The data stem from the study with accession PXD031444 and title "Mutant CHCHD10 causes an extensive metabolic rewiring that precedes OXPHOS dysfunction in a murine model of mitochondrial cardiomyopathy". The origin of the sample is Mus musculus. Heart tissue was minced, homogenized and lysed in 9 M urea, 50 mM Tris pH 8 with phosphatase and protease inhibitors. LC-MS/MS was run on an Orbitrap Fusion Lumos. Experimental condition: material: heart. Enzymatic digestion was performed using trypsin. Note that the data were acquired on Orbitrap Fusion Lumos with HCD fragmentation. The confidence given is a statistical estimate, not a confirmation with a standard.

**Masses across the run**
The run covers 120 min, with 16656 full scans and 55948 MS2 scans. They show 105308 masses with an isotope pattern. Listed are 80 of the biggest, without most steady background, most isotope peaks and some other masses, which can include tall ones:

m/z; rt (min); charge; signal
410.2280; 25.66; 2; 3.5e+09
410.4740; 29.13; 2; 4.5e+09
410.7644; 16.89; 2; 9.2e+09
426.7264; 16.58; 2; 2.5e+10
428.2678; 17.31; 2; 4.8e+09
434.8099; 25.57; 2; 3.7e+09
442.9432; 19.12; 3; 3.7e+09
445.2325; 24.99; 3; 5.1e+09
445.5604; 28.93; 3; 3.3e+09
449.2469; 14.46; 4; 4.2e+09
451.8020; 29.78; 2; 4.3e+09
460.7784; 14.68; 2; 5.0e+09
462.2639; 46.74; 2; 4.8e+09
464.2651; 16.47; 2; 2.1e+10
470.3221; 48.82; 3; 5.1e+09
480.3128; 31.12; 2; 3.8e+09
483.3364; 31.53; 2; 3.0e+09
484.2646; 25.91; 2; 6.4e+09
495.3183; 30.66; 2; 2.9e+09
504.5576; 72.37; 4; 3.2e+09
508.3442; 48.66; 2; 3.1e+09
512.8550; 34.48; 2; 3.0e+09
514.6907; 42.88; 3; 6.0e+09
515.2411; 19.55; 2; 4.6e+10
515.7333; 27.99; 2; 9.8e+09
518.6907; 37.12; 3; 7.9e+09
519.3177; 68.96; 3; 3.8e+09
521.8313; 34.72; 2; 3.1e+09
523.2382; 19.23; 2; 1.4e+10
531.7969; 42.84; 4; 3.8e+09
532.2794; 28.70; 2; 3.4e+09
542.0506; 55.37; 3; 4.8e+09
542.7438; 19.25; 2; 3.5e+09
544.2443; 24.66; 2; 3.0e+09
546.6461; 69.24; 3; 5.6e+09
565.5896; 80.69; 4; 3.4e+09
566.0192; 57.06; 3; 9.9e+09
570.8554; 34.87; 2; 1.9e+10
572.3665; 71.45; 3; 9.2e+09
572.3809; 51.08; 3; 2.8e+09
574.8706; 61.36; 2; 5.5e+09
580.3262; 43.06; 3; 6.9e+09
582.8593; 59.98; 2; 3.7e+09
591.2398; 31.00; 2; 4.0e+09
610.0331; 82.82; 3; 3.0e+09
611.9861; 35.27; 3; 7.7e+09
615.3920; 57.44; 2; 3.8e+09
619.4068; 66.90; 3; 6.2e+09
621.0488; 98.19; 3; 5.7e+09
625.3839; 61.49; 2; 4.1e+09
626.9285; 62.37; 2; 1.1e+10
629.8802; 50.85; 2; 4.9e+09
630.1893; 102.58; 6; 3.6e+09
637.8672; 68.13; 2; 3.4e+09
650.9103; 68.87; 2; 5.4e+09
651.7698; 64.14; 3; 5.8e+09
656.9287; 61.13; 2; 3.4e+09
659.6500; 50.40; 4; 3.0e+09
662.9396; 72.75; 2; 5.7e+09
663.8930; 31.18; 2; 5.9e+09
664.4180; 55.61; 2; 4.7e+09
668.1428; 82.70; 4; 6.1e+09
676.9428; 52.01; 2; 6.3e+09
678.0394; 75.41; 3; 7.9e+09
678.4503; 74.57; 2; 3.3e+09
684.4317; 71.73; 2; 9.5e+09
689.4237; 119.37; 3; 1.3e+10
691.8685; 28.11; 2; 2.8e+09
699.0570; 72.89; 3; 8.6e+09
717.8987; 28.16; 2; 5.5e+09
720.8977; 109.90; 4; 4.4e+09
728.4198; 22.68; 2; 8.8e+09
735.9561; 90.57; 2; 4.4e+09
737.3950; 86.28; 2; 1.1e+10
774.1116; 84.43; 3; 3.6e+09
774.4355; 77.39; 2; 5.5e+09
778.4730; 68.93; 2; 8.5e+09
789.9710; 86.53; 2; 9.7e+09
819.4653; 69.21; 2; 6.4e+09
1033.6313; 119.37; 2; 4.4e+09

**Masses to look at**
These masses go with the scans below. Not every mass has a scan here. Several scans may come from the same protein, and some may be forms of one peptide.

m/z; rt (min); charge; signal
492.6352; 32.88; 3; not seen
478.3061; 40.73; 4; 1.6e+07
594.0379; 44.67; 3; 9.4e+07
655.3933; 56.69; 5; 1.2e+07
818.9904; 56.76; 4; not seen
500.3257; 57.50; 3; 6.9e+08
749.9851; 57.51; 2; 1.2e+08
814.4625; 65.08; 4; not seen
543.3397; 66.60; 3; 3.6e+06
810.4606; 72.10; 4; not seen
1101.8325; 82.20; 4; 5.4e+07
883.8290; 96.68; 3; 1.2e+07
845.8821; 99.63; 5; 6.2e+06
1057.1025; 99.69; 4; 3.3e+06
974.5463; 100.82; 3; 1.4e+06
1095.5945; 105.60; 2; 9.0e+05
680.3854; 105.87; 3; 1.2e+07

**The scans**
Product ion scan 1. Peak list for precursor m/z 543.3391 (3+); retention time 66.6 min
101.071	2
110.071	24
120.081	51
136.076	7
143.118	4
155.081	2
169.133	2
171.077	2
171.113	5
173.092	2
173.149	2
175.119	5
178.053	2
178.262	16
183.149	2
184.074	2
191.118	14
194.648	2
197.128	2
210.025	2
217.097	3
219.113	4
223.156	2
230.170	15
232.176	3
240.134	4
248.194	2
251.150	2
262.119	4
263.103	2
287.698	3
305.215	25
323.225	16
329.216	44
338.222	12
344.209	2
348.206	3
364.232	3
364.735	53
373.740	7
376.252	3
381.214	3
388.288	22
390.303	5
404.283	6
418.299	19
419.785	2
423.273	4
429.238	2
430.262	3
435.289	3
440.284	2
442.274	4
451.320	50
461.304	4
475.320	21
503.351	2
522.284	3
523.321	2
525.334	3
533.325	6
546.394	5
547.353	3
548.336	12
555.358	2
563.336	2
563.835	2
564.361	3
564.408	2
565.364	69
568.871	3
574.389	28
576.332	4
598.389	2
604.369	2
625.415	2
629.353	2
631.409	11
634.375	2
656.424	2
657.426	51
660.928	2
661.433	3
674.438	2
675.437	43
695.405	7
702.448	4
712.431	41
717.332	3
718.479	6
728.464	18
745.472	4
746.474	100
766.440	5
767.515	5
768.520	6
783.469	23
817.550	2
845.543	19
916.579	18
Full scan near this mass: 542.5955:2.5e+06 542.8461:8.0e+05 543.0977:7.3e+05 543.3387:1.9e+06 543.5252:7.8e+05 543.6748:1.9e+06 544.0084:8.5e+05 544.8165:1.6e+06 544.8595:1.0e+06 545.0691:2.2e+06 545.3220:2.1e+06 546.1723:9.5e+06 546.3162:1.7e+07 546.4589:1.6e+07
Sequence: (tmtpro)-IGVTAVAFNK(tmtpro)
Confidence: firm
Competing matches: none in contention
Protein: ATP synthase peripheral stalk subunit F6, mitochondrial (Atp5pf, P97450)
Annotation:
m/z 120.081: imm F
m/z 143.118: internal AV-CO
m/z 155.081: internal TA-H2O
m/z 171.113: internal AV
m/z 173.092: internal TA
m/z 191.118: internal AF-CO
m/z 219.113: internal AF
m/z 262.119: internal FN
m/z 305.215: cleaved tag
m/z 348.206: y3-NH3++
m/z 390.303: a1+
m/z 418.299: b1+
m/z 451.320: y1+
m/z 475.320: b2+
m/z 546.394: a3+
m/z 547.353: y2-H2O+
m/z 548.336: y2-NH3+
m/z 565.364: y2+
m/z 574.389: b3+
m/z 657.426: b4-H2O+
m/z 675.437: b4+
m/z 695.405: y3-NH3+
m/z 712.431: y3+
m/z 718.479: a5+
m/z 728.464: b5-H2O+
m/z 746.474: b5+
m/z 766.440: y4-NH3+
m/z 783.469: y4+
m/z 817.550: a6+
m/z 845.543: b6+
m/z 916.579: b7+

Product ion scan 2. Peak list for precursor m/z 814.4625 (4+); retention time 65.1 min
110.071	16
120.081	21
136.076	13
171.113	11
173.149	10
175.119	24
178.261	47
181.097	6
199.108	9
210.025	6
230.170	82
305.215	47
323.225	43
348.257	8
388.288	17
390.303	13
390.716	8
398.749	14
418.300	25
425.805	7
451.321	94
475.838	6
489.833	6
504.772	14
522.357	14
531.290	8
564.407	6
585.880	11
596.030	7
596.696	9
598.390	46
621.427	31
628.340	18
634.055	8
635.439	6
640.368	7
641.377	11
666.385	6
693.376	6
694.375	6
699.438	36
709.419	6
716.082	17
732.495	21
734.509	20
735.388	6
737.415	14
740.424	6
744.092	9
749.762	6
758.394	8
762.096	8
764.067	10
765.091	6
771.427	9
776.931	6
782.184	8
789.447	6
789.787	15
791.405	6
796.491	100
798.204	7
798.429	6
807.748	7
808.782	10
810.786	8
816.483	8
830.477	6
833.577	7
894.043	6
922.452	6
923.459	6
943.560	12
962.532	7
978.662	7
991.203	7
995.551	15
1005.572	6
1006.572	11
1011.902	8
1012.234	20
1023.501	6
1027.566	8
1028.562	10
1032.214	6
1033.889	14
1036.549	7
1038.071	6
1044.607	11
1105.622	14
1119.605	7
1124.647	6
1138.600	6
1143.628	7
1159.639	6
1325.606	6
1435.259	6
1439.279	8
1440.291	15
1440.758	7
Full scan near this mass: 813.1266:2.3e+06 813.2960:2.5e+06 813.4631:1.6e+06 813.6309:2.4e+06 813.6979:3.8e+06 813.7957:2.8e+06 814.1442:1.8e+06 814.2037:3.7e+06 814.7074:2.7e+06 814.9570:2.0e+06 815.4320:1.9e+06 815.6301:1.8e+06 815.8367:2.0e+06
Sequence: (tmtpro)-LK(tmtpro)QM(ox)YGK(tmtpro)GEMDTFPTFK(tmtpro) isolated at M+1
Confidence: tentative
Competing matches: (tmtpro)-LK(tmtpro)QMYGK(tmtpro)GEM(ox)DTFPTFK(tmtpro) isolated at M+1 - tentative
Protein: ATP synthase peripheral stalk subunit F6, mitochondrial (Atp5pf, P97450)
Annotation (top candidate):
m/z 120.081: imm F
m/z 136.076: imm Y
m/z 305.215: cleaved tag
m/z 390.303: a1+
m/z 398.749: y4++
m/z 418.300: b1+
m/z 425.805: b2++
m/z 451.321: y1+
m/z 489.833: b3++
m/z 598.390: y2+
m/z 699.438: y3+
m/z 737.415: b11+++
m/z 796.491: y4+
m/z 833.577: b2-NH3+
m/z 943.560: y5+
m/z 978.662: b3+
m/z 1044.607: y6+
m/z 1105.622: b11++
m/z 1159.639: y7+

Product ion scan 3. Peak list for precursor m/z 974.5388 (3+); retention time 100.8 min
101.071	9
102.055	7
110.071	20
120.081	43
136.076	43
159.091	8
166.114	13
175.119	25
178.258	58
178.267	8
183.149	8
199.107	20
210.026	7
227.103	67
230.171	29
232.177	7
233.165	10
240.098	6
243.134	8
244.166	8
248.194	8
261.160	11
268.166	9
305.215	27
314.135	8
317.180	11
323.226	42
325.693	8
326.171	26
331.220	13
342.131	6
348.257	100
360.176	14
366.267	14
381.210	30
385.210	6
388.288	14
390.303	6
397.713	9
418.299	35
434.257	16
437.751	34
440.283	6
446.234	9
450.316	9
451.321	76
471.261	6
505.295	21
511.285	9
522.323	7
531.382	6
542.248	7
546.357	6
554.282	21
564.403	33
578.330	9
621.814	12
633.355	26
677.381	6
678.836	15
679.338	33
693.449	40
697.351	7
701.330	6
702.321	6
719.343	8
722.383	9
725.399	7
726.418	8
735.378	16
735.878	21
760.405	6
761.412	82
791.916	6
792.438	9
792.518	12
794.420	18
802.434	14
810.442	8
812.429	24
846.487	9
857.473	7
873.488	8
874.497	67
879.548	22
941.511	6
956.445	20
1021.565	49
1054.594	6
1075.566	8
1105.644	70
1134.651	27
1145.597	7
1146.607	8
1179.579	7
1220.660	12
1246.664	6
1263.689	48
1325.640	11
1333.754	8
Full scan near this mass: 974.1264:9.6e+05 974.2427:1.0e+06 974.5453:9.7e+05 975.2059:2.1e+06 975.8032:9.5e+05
Sequence: (tmtpro)-EAQQLFLEPEVLDPESVELK(tmtpro)
Confidence: firm
Competing matches: none in contention
Protein: Flap endonuclease 1 (Fen1, Q8C5X6)
Annotation:
m/z 101.071: imm Q
m/z 102.055: imm E
m/z 120.081: imm F
m/z 305.215: cleaved tag
m/z 314.135: internal PES
m/z 326.171: internal PEV
m/z 342.131: internal DPE
m/z 434.257: b1+
m/z 451.321: y1+
m/z 505.295: b2+
m/z 542.248: internal PESVE
m/z 554.282: internal PEVLD
m/z 564.403: y2+
m/z 633.355: b3+
m/z 693.449: y3+
m/z 761.412: b4+
m/z 792.518: y4+
m/z 857.473: b5-NH3+
m/z 874.497: b5+
m/z 879.548: y5+
m/z 1021.565: b6+
m/z 1105.644: y7+
m/z 1134.651: b7+
m/z 1220.660: y8+
m/z 1246.664: b8-NH3+
m/z 1263.689: b8+
m/z 1333.754: y9+

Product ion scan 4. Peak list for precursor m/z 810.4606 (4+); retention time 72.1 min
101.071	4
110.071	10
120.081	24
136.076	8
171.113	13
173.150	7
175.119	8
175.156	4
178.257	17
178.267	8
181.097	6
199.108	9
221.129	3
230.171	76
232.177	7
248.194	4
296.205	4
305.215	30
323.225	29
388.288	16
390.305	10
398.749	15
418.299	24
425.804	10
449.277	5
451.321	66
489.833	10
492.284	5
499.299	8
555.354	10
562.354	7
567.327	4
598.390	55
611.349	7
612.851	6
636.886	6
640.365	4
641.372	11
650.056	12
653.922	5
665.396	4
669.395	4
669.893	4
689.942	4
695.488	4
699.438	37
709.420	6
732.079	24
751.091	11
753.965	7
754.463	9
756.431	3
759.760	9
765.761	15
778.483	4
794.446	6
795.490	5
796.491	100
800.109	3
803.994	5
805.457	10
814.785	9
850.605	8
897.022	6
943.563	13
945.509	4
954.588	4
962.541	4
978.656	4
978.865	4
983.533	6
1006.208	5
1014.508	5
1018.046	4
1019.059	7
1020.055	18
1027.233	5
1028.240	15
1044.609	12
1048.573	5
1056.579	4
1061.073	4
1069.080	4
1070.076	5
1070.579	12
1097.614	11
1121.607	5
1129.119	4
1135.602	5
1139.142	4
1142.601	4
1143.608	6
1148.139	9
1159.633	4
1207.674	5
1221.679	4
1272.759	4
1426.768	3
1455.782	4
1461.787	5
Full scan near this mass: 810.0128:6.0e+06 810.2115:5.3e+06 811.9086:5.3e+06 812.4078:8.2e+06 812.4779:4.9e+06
Sequence: (tmtpro)-LK(tmtpro)QMYGK(tmtpro)GEMDTFPTFK(tmtpro) isolated at M+1
Confidence: firm
Competing matches: none in contention
Protein: ATP synthase peripheral stalk subunit F6, mitochondrial (Atp5pf, P97450)
Annotation:
m/z 101.071: imm Q
m/z 120.081: imm F
m/z 136.076: imm Y
m/z 171.113: internal PT-CO
m/z 181.097: internal PT-H2O
m/z 199.108: internal PT
m/z 305.215: cleaved tag
m/z 390.305: a1+
m/z 398.749: y4++
m/z 418.299: b1+
m/z 425.804: b2++
m/z 451.321: y1+
m/z 489.833: b3++
m/z 555.354: b4++
m/z 598.390: y2+
m/z 636.886: b5++
m/z 650.056: b9+++
m/z 665.396: b6++
m/z 699.438: y3+
m/z 732.079: b11+++
m/z 765.761: b12+++
m/z 778.483: y4-H2O+
m/z 796.491: y4+
m/z 814.785: b13+++
m/z 850.605: b2+
m/z 943.563: y5+
m/z 978.656: b3+
m/z 983.533: y12++
m/z 1044.609: y6+
m/z 1097.614: b11++
m/z 1139.142: b12-H2O++
m/z 1142.601: y7-NH3+
m/z 1143.608: y7-NH3+ M+1
m/z 1148.139: b12++
m/z 1159.633: y7+
m/z 1221.679: b13++
m/z 1272.759: b5+

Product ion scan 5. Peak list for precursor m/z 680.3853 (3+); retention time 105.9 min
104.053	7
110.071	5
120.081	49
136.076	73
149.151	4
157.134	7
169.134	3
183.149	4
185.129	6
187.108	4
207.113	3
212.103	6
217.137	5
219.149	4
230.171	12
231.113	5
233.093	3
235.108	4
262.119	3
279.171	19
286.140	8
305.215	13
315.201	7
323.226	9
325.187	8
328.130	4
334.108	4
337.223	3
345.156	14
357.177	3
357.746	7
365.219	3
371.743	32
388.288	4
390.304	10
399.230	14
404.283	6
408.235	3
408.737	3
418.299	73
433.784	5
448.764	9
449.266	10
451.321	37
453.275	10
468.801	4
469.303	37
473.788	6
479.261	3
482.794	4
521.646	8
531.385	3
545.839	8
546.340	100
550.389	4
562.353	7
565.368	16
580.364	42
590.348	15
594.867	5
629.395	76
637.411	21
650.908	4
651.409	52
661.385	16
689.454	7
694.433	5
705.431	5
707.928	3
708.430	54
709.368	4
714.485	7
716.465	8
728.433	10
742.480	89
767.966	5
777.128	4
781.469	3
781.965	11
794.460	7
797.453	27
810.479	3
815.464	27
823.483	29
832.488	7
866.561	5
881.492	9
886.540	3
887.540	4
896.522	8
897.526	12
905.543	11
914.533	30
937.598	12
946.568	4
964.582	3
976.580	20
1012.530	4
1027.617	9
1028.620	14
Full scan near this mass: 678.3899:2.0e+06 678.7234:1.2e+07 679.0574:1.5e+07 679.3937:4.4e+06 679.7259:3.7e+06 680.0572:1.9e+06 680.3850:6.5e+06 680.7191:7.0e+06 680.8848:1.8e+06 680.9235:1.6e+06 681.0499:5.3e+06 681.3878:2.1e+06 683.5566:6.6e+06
Sequence: (tmtpro)-LFYSVLMSDVEK(tmtpro)
Confidence: firm
Competing matches: none in contention
Protein: NADP-dependent malic enzyme (Me1, P06801)
Annotation:
m/z 104.053: imm M
m/z 120.081: imm F
m/z 136.076: imm Y
m/z 305.215: cleaved tag
m/z 334.108: internal MSD
m/z 390.304: a1+
m/z 418.299: b1+
m/z 451.321: y1+
m/z 562.353: y2-H2O+
m/z 565.368: b2+
m/z 580.364: y2+
m/z 728.433: b3+
m/z 794.460: y4+
m/z 797.453: b4-H2O+
m/z 815.464: b4+
m/z 881.492: y5+
m/z 886.540: a5+
m/z 896.522: b5-H2O+
m/z 914.533: b5+
m/z 1012.530: y6+
m/z 1027.617: b6+

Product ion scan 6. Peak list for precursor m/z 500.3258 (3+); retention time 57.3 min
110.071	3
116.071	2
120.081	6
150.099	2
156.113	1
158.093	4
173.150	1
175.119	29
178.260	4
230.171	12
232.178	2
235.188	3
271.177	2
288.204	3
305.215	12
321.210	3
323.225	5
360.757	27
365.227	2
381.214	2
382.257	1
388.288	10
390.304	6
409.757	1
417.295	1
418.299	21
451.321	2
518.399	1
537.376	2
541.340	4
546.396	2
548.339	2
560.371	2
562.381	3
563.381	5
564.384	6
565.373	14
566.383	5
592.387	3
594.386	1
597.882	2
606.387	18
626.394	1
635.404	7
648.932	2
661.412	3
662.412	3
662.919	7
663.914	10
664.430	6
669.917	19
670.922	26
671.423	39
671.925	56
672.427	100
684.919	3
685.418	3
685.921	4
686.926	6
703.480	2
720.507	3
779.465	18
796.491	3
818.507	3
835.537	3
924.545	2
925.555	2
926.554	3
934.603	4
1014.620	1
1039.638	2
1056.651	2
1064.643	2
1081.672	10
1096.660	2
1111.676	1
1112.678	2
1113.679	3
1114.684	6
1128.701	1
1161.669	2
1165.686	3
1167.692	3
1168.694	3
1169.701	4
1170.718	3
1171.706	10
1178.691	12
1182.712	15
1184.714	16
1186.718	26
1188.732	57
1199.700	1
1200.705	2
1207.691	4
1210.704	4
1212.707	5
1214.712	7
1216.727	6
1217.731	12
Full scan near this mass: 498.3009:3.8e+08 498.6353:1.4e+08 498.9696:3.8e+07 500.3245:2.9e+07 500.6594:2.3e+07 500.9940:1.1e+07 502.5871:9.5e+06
Sequence: (tmtpro)-LFVDK(tmtpro)IR
Confidence: firm
Competing matches: none in contention
Protein: ATP synthase peripheral stalk subunit F6, mitochondrial (Atp5pf, P97450)
Annotation:
m/z 120.081: imm F
m/z 158.093: y1-NH3+
m/z 175.119: y1+
m/z 271.177: y2-NH3+
m/z 288.204: y2+
m/z 305.215: cleaved tag
m/z 360.757: y3++
m/z 390.304: a1+
m/z 409.757: y4-NH3++
m/z 418.299: b1+
m/z 537.376: a2+
m/z 541.340: y6++
m/z 565.373: b2+
m/z 606.387: b5++
m/z 703.480: y3-NH3+
m/z 720.507: y3+
m/z 779.465: b4+
m/z 818.507: y4-NH3+
m/z 835.537: y4+
m/z 934.603: y5+
m/z 1064.643: y6-NH3+
m/z 1081.672: y6+

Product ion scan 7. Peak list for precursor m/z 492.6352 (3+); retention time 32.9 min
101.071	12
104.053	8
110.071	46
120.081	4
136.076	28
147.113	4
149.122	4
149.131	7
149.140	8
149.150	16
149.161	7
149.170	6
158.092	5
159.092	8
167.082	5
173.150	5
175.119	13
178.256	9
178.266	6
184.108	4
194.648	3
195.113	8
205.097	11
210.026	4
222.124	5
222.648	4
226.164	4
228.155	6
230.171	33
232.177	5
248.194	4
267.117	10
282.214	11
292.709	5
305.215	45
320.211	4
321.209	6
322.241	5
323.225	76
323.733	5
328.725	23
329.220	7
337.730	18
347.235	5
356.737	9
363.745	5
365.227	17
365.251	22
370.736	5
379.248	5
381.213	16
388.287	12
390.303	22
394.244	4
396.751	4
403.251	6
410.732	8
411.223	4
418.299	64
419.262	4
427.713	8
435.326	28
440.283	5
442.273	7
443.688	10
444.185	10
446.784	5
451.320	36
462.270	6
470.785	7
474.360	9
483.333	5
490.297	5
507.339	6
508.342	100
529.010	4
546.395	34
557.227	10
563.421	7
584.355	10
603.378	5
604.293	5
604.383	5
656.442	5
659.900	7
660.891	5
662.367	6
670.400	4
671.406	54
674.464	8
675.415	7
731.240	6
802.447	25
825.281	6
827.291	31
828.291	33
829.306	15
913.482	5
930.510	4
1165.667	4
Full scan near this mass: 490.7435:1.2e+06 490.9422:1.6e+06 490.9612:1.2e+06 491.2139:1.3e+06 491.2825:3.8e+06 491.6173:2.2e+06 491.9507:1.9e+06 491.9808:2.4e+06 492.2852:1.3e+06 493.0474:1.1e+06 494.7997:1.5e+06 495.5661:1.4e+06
Sequence: LK(tmtpro)QMYGK(tmtpro)
Confidence: good
Competing matches: none in contention
Protein: ATP synthase peripheral stalk subunit F6, mitochondrial (Atp5pf, P97450)
Annotation:
m/z 101.071: imm Q
m/z 104.053: imm M
m/z 136.076: imm Y
m/z 226.164: y1++
m/z 305.215: cleaved tag
m/z 328.725: b3-H2O++
m/z 329.220: b3-NH3++
m/z 337.730: b3++
m/z 394.244: b4-H2O++
m/z 403.251: b4++
m/z 451.320: y1+
m/z 508.342: y2+
m/z 546.395: b2+
m/z 656.442: b3-H2O+
m/z 671.406: y3+
m/z 802.447: y4+
m/z 913.482: y5-NH3+
m/z 930.510: y5+

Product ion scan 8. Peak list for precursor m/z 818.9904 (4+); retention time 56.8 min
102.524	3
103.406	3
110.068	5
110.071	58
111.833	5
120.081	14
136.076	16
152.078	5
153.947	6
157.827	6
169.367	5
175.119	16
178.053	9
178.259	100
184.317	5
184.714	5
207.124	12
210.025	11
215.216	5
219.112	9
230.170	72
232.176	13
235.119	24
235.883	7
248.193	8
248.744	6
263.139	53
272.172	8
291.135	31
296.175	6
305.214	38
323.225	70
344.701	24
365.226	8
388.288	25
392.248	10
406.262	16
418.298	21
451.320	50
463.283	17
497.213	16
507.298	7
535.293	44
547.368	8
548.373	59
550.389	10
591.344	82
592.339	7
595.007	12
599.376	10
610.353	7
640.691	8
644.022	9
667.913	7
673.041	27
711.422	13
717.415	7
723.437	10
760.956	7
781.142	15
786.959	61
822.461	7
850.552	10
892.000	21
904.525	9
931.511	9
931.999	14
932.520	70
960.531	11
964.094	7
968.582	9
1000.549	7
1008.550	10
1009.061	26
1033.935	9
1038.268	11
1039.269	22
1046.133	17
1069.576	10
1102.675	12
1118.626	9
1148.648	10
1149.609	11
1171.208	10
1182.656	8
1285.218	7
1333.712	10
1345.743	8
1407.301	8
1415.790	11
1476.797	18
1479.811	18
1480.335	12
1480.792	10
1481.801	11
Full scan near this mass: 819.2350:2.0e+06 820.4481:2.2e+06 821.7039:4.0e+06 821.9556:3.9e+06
Sequence: (tmtpro)-TGQPMIHIYLDK(tmtpro)ETGK(tmtpro)PK(tmtpro)
Confidence: firm
Competing matches: none in contention
Protein: RNA-binding protein EWS (Ewsr1, Q61545)
Annotation:
m/z 110.071: imm H
m/z 136.076: imm Y
m/z 305.214: cleaved tag
m/z 406.262: b1+
m/z 451.320: y1+
m/z 463.283: b2+
m/z 535.293: b7++
m/z 548.373: y2+
m/z 591.344: b3+
m/z 781.142: y12+++
m/z 850.552: y7++
m/z 904.525: a6+
m/z 932.520: b6+
m/z 1046.133: y10++
m/z 1069.576: b7+
m/z 1102.675: y11++
m/z 1118.626: b14++
m/z 1171.208: y12++
m/z 1182.656: b8+

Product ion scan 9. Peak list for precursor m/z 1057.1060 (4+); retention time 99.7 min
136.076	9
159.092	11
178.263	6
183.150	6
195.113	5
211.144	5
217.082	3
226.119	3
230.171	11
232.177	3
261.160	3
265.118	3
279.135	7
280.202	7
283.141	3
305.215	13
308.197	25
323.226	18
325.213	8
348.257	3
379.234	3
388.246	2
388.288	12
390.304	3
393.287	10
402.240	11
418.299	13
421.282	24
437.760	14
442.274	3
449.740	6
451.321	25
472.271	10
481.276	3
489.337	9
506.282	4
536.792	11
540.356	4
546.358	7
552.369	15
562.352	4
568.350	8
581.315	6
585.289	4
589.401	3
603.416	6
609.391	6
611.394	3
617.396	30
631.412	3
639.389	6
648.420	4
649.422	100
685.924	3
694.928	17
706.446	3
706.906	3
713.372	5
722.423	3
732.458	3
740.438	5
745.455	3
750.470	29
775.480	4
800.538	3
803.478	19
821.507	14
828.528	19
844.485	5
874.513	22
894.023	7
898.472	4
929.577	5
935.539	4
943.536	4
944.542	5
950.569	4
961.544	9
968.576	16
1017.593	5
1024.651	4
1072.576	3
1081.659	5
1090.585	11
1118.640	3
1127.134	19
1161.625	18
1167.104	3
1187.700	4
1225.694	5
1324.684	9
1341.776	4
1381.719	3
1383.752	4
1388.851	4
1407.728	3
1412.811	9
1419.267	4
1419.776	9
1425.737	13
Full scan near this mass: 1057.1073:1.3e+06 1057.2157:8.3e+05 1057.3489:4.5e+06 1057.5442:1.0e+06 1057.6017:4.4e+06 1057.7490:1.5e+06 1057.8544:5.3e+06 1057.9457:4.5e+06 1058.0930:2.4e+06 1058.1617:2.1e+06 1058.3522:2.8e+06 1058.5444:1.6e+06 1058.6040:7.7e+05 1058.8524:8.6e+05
Sequence: (tmtpro)-LAGAWASEAYTPQGLK(tmtpro)PVSTEAPPIIFATPTK(tmtpro)
Confidence: good
Competing matches: none in contention
Protein: Cytochrome c oxidase subunit 7A2-like, mitochondrial (Cox7a2l, Q61387)
Annotation:
m/z 136.076: imm Y
m/z 159.092: imm W
m/z 183.150: internal PI-CO
m/z 195.113: internal PP
m/z 211.144: internal PI
m/z 217.082: internal SE
m/z 226.119: internal PQ
m/z 261.160: internal IF
m/z 265.118: internal YT
m/z 283.141: internal PQG
m/z 305.215: cleaved tag
m/z 308.197: internal PPI
m/z 325.213: y3++
m/z 379.234: internal APPI
m/z 390.304: a1+
m/z 418.299: b1+
m/z 421.282: internal PPII
m/z 451.321: y1+
m/z 489.337: b2+
m/z 546.358: b3+
m/z 552.369: y2+
m/z 568.350: internal PPIIF
m/z 585.289: internal PVSTEA
m/z 589.401: a4+
m/z 603.416: internal GLK(tmtpro)
m/z 617.396: b4+
m/z 631.412: y3-H2O+
m/z 639.389: internal PPIIFA
m/z 649.422: y3+
m/z 685.924: y10-H2O++
m/z 694.928: y10++
m/z 732.458: y4-H2O+
m/z 750.470: y4+
m/z 775.480: a5+
m/z 803.478: b5+
m/z 821.507: y5+
m/z 828.528: internal PQGLK(tmtpro)
m/z 874.513: b6+
m/z 943.536: b7-H2O+
m/z 950.569: y6-H2O+
m/z 961.544: b7+
m/z 968.576: y6+
m/z 1072.576: b8-H2O+
m/z 1081.659: y7+
m/z 1090.585: b8+
m/z 1127.134: b16++
m/z 1161.625: b9+
m/z 1324.684: b10+
m/z 1383.752: b21++
m/z 1388.851: y10+
m/z 1407.728: b11-H2O+
m/z 1419.267: b22++
m/z 1419.776: b22++ M+1
m/z 1425.737: b11+

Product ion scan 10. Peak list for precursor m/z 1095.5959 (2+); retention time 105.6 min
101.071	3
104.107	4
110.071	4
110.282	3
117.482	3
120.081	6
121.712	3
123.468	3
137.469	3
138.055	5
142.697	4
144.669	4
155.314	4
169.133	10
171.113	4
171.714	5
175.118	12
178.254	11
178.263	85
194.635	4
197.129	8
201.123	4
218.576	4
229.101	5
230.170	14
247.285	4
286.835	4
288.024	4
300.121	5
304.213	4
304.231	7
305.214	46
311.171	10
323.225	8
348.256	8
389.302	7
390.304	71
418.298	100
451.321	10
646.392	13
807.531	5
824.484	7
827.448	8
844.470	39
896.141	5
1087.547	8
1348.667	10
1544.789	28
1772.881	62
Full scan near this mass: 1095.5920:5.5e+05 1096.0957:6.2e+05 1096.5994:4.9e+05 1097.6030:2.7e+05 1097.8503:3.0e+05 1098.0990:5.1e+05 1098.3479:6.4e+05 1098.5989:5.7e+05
Sequence: (tmtpro)-IPMPVNFNEPLSMLQR
Confidence: fair
Competing matches: none in contention
Protein: Oxysterol-binding protein 1 (Osbp, Q3B7Z2) (or a close relative), if the peptide is right
Annotation:
m/z 101.071: imm Q
m/z 120.081: imm F
m/z 169.133: internal PV-CO
m/z 175.118: y1+
m/z 197.129: internal PV
m/z 201.123: internal LS
m/z 229.101: internal PM
m/z 305.214: cleaved tag
m/z 311.171: internal PVN
m/z 390.304: a1+
m/z 418.298: b1+
m/z 646.392: b3+
m/z 827.448: y7-NH3+
m/z 844.470: y7+
m/z 1087.547: y9+
m/z 1348.667: y11+
m/z 1544.789: y13+
m/z 1772.881: y15+

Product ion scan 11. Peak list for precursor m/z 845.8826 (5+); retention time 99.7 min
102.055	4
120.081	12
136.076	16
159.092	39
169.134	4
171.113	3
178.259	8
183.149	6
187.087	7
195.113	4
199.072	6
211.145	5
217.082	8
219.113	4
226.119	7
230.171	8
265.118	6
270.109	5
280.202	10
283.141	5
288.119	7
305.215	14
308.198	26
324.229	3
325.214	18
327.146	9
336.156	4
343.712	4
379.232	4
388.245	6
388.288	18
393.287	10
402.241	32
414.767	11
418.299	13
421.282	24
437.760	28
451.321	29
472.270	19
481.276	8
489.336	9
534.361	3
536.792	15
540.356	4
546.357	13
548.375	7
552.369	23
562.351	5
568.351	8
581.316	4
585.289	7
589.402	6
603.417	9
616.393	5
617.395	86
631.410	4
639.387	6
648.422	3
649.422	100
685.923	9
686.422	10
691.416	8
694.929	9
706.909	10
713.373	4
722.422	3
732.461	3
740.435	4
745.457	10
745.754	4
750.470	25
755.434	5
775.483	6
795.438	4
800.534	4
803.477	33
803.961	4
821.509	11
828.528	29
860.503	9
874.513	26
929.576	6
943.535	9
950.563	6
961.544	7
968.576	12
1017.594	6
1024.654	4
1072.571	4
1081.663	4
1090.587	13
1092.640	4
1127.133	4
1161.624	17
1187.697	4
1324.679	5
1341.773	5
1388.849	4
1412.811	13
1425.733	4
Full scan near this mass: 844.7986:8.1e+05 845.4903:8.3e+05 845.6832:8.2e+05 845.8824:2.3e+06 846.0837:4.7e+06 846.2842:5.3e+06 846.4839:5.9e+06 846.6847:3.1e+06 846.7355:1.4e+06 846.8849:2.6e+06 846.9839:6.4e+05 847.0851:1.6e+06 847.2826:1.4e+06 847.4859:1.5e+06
Same neutral mass as scan 9, in a different charge state and at about the same time. Recurring here: that scan's y3+, y3++, y4+, y5+, y6+, y7+, y10+ and y10++.
Sequence: (tmtpro)-LAGAWASEAYTPQGLK(tmtpro)PVSTEAPPIIFATPTK(tmtpro)
Confidence: firm
Competing matches: none in contention
Protein: Cytochrome c oxidase subunit 7A2-like, mitochondrial (Cox7a2l, Q61387)
Annotation:
m/z 102.055: imm E
m/z 120.081: imm F
m/z 136.076: imm Y
m/z 159.092: imm W
m/z 171.113: internal GL
m/z 183.149: internal PI-CO
m/z 195.113: internal PP
m/z 199.072: internal SE-H2O
m/z 211.145: internal PI
m/z 217.082: internal SE
m/z 219.113: internal FA
m/z 226.119: internal PQ
m/z 265.118: internal YT
m/z 270.109: internal ASE-H2O
m/z 283.141: internal PQG
m/z 288.119: internal ASE
m/z 305.215: cleaved tag
m/z 308.198: internal PPI
m/z 324.229: internal PII
m/z 325.214: y3++
m/z 336.156: internal AYT
m/z 379.232: internal APPI
m/z 418.299: b1+
m/z 421.282: internal PPII
m/z 451.321: y1+
m/z 489.336: b2+
m/z 534.361: y2-H2O+
m/z 546.357: b3+
m/z 552.369: y2+
m/z 568.351: internal PPIIF
m/z 585.289: internal PVSTEA
m/z 589.402: a4+
m/z 603.417: internal GLK(tmtpro)
m/z 617.395: b4+
m/z 631.410: y3-H2O+
m/z 639.387: internal PPIIFA
m/z 649.422: y3+
m/z 685.923: y10-H2O++
m/z 686.422: y10-NH3++
m/z 694.929: y10++
m/z 732.461: y4-H2O+
m/z 750.470: y4+
m/z 775.483: a5+
m/z 803.477: b5+
m/z 821.509: y5+
m/z 828.528: internal PQGLK(tmtpro)
m/z 874.513: b6+
m/z 943.535: b7-H2O+
m/z 950.563: y6-H2O+
m/z 961.544: b7+
m/z 968.576: y6+
m/z 1072.571: b8-H2O+
m/z 1081.663: y7+
m/z 1090.587: b8+
m/z 1127.133: b16++
m/z 1161.624: b9+
m/z 1324.679: b10+
m/z 1388.849: y10+
m/z 1425.733: b11+

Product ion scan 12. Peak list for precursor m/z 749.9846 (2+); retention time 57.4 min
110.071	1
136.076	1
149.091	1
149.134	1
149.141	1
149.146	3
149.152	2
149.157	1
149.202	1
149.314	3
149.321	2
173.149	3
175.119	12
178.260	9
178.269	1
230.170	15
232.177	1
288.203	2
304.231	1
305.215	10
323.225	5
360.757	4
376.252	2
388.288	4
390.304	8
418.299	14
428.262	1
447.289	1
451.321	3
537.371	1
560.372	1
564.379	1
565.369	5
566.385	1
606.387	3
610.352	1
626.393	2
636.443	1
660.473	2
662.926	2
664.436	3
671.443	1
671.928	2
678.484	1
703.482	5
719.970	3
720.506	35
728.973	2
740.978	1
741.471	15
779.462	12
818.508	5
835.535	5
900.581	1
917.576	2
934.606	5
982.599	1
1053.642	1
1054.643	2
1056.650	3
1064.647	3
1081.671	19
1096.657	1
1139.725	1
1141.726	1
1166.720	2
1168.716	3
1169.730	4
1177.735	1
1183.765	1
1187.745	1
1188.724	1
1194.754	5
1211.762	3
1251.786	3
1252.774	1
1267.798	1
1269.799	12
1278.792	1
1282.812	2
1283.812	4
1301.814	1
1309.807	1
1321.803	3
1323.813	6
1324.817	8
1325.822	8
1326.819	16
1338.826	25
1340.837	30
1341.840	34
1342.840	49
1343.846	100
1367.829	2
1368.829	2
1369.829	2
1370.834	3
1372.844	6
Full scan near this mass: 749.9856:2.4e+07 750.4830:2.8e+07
Same neutral mass as scan 6, in a different charge state and at about the same time. Shared peaks include that scan's b4+, b5++, y1+, y2+, y3+, y4+, y5+ and y6+.
Sequence: (tmtpro)-LFVDK(tmtpro)IR
Confidence: firm
Competing matches: none in contention
Protein: ATP synthase peripheral stalk subunit F6, mitochondrial (Atp5pf, P97450)
Annotation:
m/z 175.119: y1+
m/z 288.203: y2+
m/z 305.215: cleaved tag
m/z 390.304: a1+
m/z 418.299: b1+
m/z 537.371: a2+
m/z 565.369: b2+
m/z 606.387: b5++
m/z 636.443: a3+
m/z 662.926: b6++
m/z 664.436: b3+
m/z 703.482: y3-NH3+
m/z 720.506: y3+
m/z 740.978: prec-H2O++
m/z 741.471: prec-NH3++
m/z 779.462: b4+
m/z 818.508: y4-NH3+
m/z 835.535: y4+
m/z 917.576: y5-NH3+
m/z 934.606: y5+
m/z 1064.647: y6-NH3+
m/z 1081.671: y6+
m/z 1183.765: a5+
m/z 1211.762: b5+

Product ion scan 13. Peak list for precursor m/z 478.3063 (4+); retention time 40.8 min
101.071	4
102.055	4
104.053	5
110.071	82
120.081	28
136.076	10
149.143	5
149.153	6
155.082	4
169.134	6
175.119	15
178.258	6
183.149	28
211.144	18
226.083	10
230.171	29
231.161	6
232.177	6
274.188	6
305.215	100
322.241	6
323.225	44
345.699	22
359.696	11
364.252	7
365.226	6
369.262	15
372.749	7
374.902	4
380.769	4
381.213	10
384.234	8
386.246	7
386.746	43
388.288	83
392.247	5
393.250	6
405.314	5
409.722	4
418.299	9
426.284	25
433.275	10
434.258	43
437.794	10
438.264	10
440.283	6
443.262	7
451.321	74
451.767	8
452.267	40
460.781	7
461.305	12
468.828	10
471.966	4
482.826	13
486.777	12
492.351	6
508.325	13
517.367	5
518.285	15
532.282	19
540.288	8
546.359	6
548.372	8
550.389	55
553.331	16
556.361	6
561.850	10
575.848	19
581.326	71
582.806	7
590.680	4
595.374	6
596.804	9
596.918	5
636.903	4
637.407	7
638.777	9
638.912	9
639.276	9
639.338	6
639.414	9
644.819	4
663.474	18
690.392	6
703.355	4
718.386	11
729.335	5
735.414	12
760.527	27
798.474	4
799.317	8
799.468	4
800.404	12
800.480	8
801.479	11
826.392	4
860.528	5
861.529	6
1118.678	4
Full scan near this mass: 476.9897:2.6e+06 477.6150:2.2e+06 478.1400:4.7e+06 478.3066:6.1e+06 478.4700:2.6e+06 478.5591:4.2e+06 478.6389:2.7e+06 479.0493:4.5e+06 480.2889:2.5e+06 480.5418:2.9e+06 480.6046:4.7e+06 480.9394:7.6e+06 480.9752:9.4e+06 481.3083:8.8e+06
Sequence: (tmtpro)-EFHK(tmtpro)PLVK(tmtpro)
Confidence: firm
Competing matches: none in contention
Protein: Cytoplasmic polyadenylation element-binding protein 2 (Cpeb2, Q812E0) (or a close relative)
Annotation:
m/z 102.055: imm E
m/z 110.071: imm H
m/z 120.081: imm F
m/z 305.215: cleaved tag
m/z 359.696: b3++
m/z 380.769: y4++
m/z 384.234: b4+++
m/z 434.258: b1+
m/z 451.321: y1+
m/z 550.389: y2+
m/z 553.331: a2+
m/z 575.848: b4++
m/z 581.326: b2+
m/z 596.918: y5++
m/z 637.407: prec+++
m/z 663.474: y3+
m/z 690.392: a3+
m/z 718.386: b3+
m/z 760.527: y4+

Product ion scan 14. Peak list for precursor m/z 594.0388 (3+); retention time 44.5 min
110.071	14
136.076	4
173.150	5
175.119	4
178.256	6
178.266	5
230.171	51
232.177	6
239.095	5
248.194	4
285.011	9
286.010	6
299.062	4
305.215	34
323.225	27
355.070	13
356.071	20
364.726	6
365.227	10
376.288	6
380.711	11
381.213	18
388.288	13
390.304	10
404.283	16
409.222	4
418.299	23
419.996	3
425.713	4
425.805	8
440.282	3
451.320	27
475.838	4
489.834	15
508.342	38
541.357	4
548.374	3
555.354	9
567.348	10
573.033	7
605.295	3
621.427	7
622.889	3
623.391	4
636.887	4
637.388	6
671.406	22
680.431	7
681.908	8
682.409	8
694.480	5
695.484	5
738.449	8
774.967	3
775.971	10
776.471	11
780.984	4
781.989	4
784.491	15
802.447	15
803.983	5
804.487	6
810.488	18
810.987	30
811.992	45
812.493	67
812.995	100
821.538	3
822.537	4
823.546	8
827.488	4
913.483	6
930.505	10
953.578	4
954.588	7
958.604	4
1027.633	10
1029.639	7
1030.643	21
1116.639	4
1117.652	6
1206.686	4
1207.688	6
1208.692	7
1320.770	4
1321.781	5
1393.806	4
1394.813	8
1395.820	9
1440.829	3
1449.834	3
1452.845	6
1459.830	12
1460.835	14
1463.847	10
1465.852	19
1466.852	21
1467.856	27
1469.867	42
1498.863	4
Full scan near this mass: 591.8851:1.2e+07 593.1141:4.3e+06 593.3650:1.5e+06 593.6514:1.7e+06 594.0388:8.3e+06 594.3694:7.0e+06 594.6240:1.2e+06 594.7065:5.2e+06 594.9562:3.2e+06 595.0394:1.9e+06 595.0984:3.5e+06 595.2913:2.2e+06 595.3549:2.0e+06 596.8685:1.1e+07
Compared with scan 7, the neutral mass is about 304.21 Da heavier. Recurring here: scan 7's y1+, y2+, y3+, y4+ and y5+. Shifted by that mass, divided by the ion's charge: that scan's b3++ to 489.834, b4++ to 555.354.
Sequence: (tmtpro)-LK(tmtpro)QMYGK(tmtpro)
Confidence: firm
Competing matches: none in contention
Protein: ATP synthase peripheral stalk subunit F6, mitochondrial (Atp5pf, P97450)
Annotation:
m/z 136.076: imm Y
m/z 305.215: cleaved tag
m/z 390.304: a1+
m/z 418.299: b1+
m/z 425.805: b2++
m/z 451.320: y1+
m/z 489.834: b3++
m/z 508.342: y2+
m/z 555.354: b4++
m/z 636.887: b5++
m/z 637.388: b5++ M+1
m/z 671.406: y3+
m/z 681.908: y6++
m/z 682.409: y6++ M+1
m/z 802.447: y4+
m/z 913.483: y5-NH3+
m/z 930.505: y5+

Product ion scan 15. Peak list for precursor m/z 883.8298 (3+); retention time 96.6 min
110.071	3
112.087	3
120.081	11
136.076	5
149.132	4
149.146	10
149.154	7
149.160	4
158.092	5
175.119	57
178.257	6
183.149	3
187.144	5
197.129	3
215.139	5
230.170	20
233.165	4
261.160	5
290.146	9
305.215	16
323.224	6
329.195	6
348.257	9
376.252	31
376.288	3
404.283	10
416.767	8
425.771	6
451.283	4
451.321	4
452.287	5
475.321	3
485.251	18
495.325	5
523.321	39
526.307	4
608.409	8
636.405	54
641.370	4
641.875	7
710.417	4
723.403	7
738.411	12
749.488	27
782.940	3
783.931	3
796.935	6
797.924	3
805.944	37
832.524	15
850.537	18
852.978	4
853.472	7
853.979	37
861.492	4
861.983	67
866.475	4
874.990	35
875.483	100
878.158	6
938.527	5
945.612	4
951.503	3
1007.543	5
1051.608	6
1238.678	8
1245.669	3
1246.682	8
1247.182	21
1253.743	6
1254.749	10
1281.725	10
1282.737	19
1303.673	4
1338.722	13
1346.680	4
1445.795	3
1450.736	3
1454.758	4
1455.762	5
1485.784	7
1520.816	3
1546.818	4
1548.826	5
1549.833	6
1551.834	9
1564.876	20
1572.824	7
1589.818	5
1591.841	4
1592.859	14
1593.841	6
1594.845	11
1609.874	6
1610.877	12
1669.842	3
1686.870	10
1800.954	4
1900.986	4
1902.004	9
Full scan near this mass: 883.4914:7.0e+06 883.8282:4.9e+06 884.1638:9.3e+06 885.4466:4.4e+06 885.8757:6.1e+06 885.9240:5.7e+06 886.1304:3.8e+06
Sequence: (tmtpro)-AFIITINSFGTELSK(tmtpro)EDR
Confidence: firm
Competing matches: none in contention
Protein: V-type proton ATPase subunit d 1 (Atp6v0d1, P51863)
Annotation:
m/z 112.087: imm R-NH3
m/z 120.081: imm F
m/z 158.092: y1-NH3+
m/z 175.119: y1+
m/z 290.146: y2+
m/z 305.215: cleaved tag
m/z 348.257: a1+
m/z 376.252: b1+
m/z 495.325: a2+
m/z 523.321: b2+
m/z 526.307: y6++
m/z 608.409: a3+
m/z 636.405: b3+
m/z 749.488: b4+
m/z 832.524: b5-H2O+
m/z 850.537: b5+
m/z 878.158: prec-NH3+++
m/z 938.527: y5+
m/z 945.612: b6-H2O+
m/z 1007.543: y15++
m/z 1051.608: y6+
m/z 1338.722: y9+
m/z 1485.784: y10+
m/z 1572.824: y11+
m/z 1669.842: y12-NH3+
m/z 1686.870: y12+
m/z 1900.986: y14+
m/z 1902.004: y14+ M+1

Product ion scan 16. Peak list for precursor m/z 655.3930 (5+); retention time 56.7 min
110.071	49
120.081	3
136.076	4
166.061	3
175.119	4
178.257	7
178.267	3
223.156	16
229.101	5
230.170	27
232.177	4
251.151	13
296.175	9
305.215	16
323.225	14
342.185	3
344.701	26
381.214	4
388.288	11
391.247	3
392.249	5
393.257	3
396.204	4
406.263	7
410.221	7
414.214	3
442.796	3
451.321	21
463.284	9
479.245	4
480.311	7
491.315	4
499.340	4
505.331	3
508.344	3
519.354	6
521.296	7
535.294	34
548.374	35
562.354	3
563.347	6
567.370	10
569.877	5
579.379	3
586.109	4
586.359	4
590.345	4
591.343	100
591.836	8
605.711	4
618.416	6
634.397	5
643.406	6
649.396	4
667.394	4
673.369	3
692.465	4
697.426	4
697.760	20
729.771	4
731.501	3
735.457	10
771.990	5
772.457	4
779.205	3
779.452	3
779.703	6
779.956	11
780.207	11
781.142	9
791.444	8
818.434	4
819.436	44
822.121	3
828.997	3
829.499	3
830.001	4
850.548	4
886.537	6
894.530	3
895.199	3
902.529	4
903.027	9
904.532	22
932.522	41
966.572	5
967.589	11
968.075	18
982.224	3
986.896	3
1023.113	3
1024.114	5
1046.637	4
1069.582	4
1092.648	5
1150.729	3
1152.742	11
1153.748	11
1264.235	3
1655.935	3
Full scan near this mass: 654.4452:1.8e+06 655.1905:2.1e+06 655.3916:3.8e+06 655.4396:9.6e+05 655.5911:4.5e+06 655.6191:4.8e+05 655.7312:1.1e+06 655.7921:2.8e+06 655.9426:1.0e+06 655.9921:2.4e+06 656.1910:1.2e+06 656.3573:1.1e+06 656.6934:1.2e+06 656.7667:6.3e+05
The same neutral mass as scan 8, in a different charge state and at about the same time. Shared peaks include scan 8's b3+, b6+, b7+, b7++, y1+, y2+, y7++ and y12+++.
Sequence: (tmtpro)-TGQPMIHIYLDK(tmtpro)ETGK(tmtpro)PK(tmtpro)
Confidence: firm
Competing matches: none in contention
Protein: RNA-binding protein EWS (Ewsr1, Q61545)
Annotation:
m/z 110.071: imm H
m/z 136.076: imm Y
m/z 223.156: internal IH-CO
m/z 229.101: internal PM
m/z 251.151: internal IH
m/z 305.215: cleaved tag
m/z 342.185: internal PMI
m/z 406.263: b1+
m/z 414.214: internal HIY
m/z 451.321: y1+
m/z 463.284: b2+
m/z 479.245: internal PMIH
m/z 519.354: y4++
m/z 535.294: b7++
m/z 548.374: y2+
m/z 562.354: internal K(tmtpro)E
m/z 563.347: a3+
m/z 567.370: y7+++
m/z 569.877: y5++
m/z 591.343: b3+
m/z 591.836: b8++
m/z 605.711: y8+++
m/z 634.397: y6++
m/z 643.406: y9+++
m/z 673.369: b9++
m/z 697.760: y10+++
m/z 735.457: y11+++
m/z 781.142: y12+++
m/z 791.444: a5+
m/z 819.436: b5+
m/z 850.548: y7++
m/z 904.532: a6+
m/z 932.522: b6+
m/z 1069.582: b7+

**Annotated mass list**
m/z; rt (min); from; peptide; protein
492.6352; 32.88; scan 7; LK(tmtpro)QMYGK(tmtpro); Atp5pf
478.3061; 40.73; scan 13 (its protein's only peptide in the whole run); (tmtpro)-EFHK(tmtpro)PLVK(tmtpro); Cpeb2 (or a close relative) (rests on one peptide)
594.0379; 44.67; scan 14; (tmtpro)-LK(tmtpro)QMYGK(tmtpro); Atp5pf
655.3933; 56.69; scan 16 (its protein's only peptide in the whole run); (tmtpro)-TGQPMIHIYLDK(tmtpro)ETGK(tmtpro)PK(tmtpro); Ewsr1 (rests on one peptide)
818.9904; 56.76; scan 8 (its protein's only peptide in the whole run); (tmtpro)-TGQPMIHIYLDK(tmtpro)ETGK(tmtpro)PK(tmtpro); Ewsr1 (rests on one peptide)
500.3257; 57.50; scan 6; (tmtpro)-LFVDK(tmtpro)IR; Atp5pf
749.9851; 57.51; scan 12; (tmtpro)-LFVDK(tmtpro)IR; Atp5pf
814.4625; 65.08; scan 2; (tmtpro)-LK(tmtpro)QM(ox)YGK(tmtpro)GEMDTFPTFK(tmtpro) isolated at M+1 (site uncertain); Atp5pf
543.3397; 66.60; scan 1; (tmtpro)-IGVTAVAFNK(tmtpro); Atp5pf
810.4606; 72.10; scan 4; (tmtpro)-LK(tmtpro)QMYGK(tmtpro)GEMDTFPTFK(tmtpro) isolated at M+1; Atp5pf
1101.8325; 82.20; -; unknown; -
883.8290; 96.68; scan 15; (tmtpro)-AFIITINSFGTELSK(tmtpro)EDR; Atp6v0d1
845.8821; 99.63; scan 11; (tmtpro)-LAGAWASEAYTPQGLK(tmtpro)PVSTEAPPIIFATPTK(tmtpro); Cox7a2l
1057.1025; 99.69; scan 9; (tmtpro)-LAGAWASEAYTPQGLK(tmtpro)PVSTEAPPIIFATPTK(tmtpro); Cox7a2l
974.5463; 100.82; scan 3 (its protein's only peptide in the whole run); (tmtpro)-EAQQLFLEPEVLDPESVELK(tmtpro); Fen1 (rests on one peptide)
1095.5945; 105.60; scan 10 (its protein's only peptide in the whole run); (tmtpro)-IPMPVNFNEPLSMLQR (uncertain); Osbp (or a close relative), if the peptide is right (rests on one peptide)
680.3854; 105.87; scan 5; (tmtpro)-LFYSVLMSDVEK(tmtpro); Me1

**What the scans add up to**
- Scans 1, 2, 4, 6, 7, 12 and 14: 4 peptides of ATP synthase peripheral stalk subunit F6, mitochondrial (Atp5pf, P97450). These scans cover residues 25-34, 42-48 and 78-94 of its 108 residues.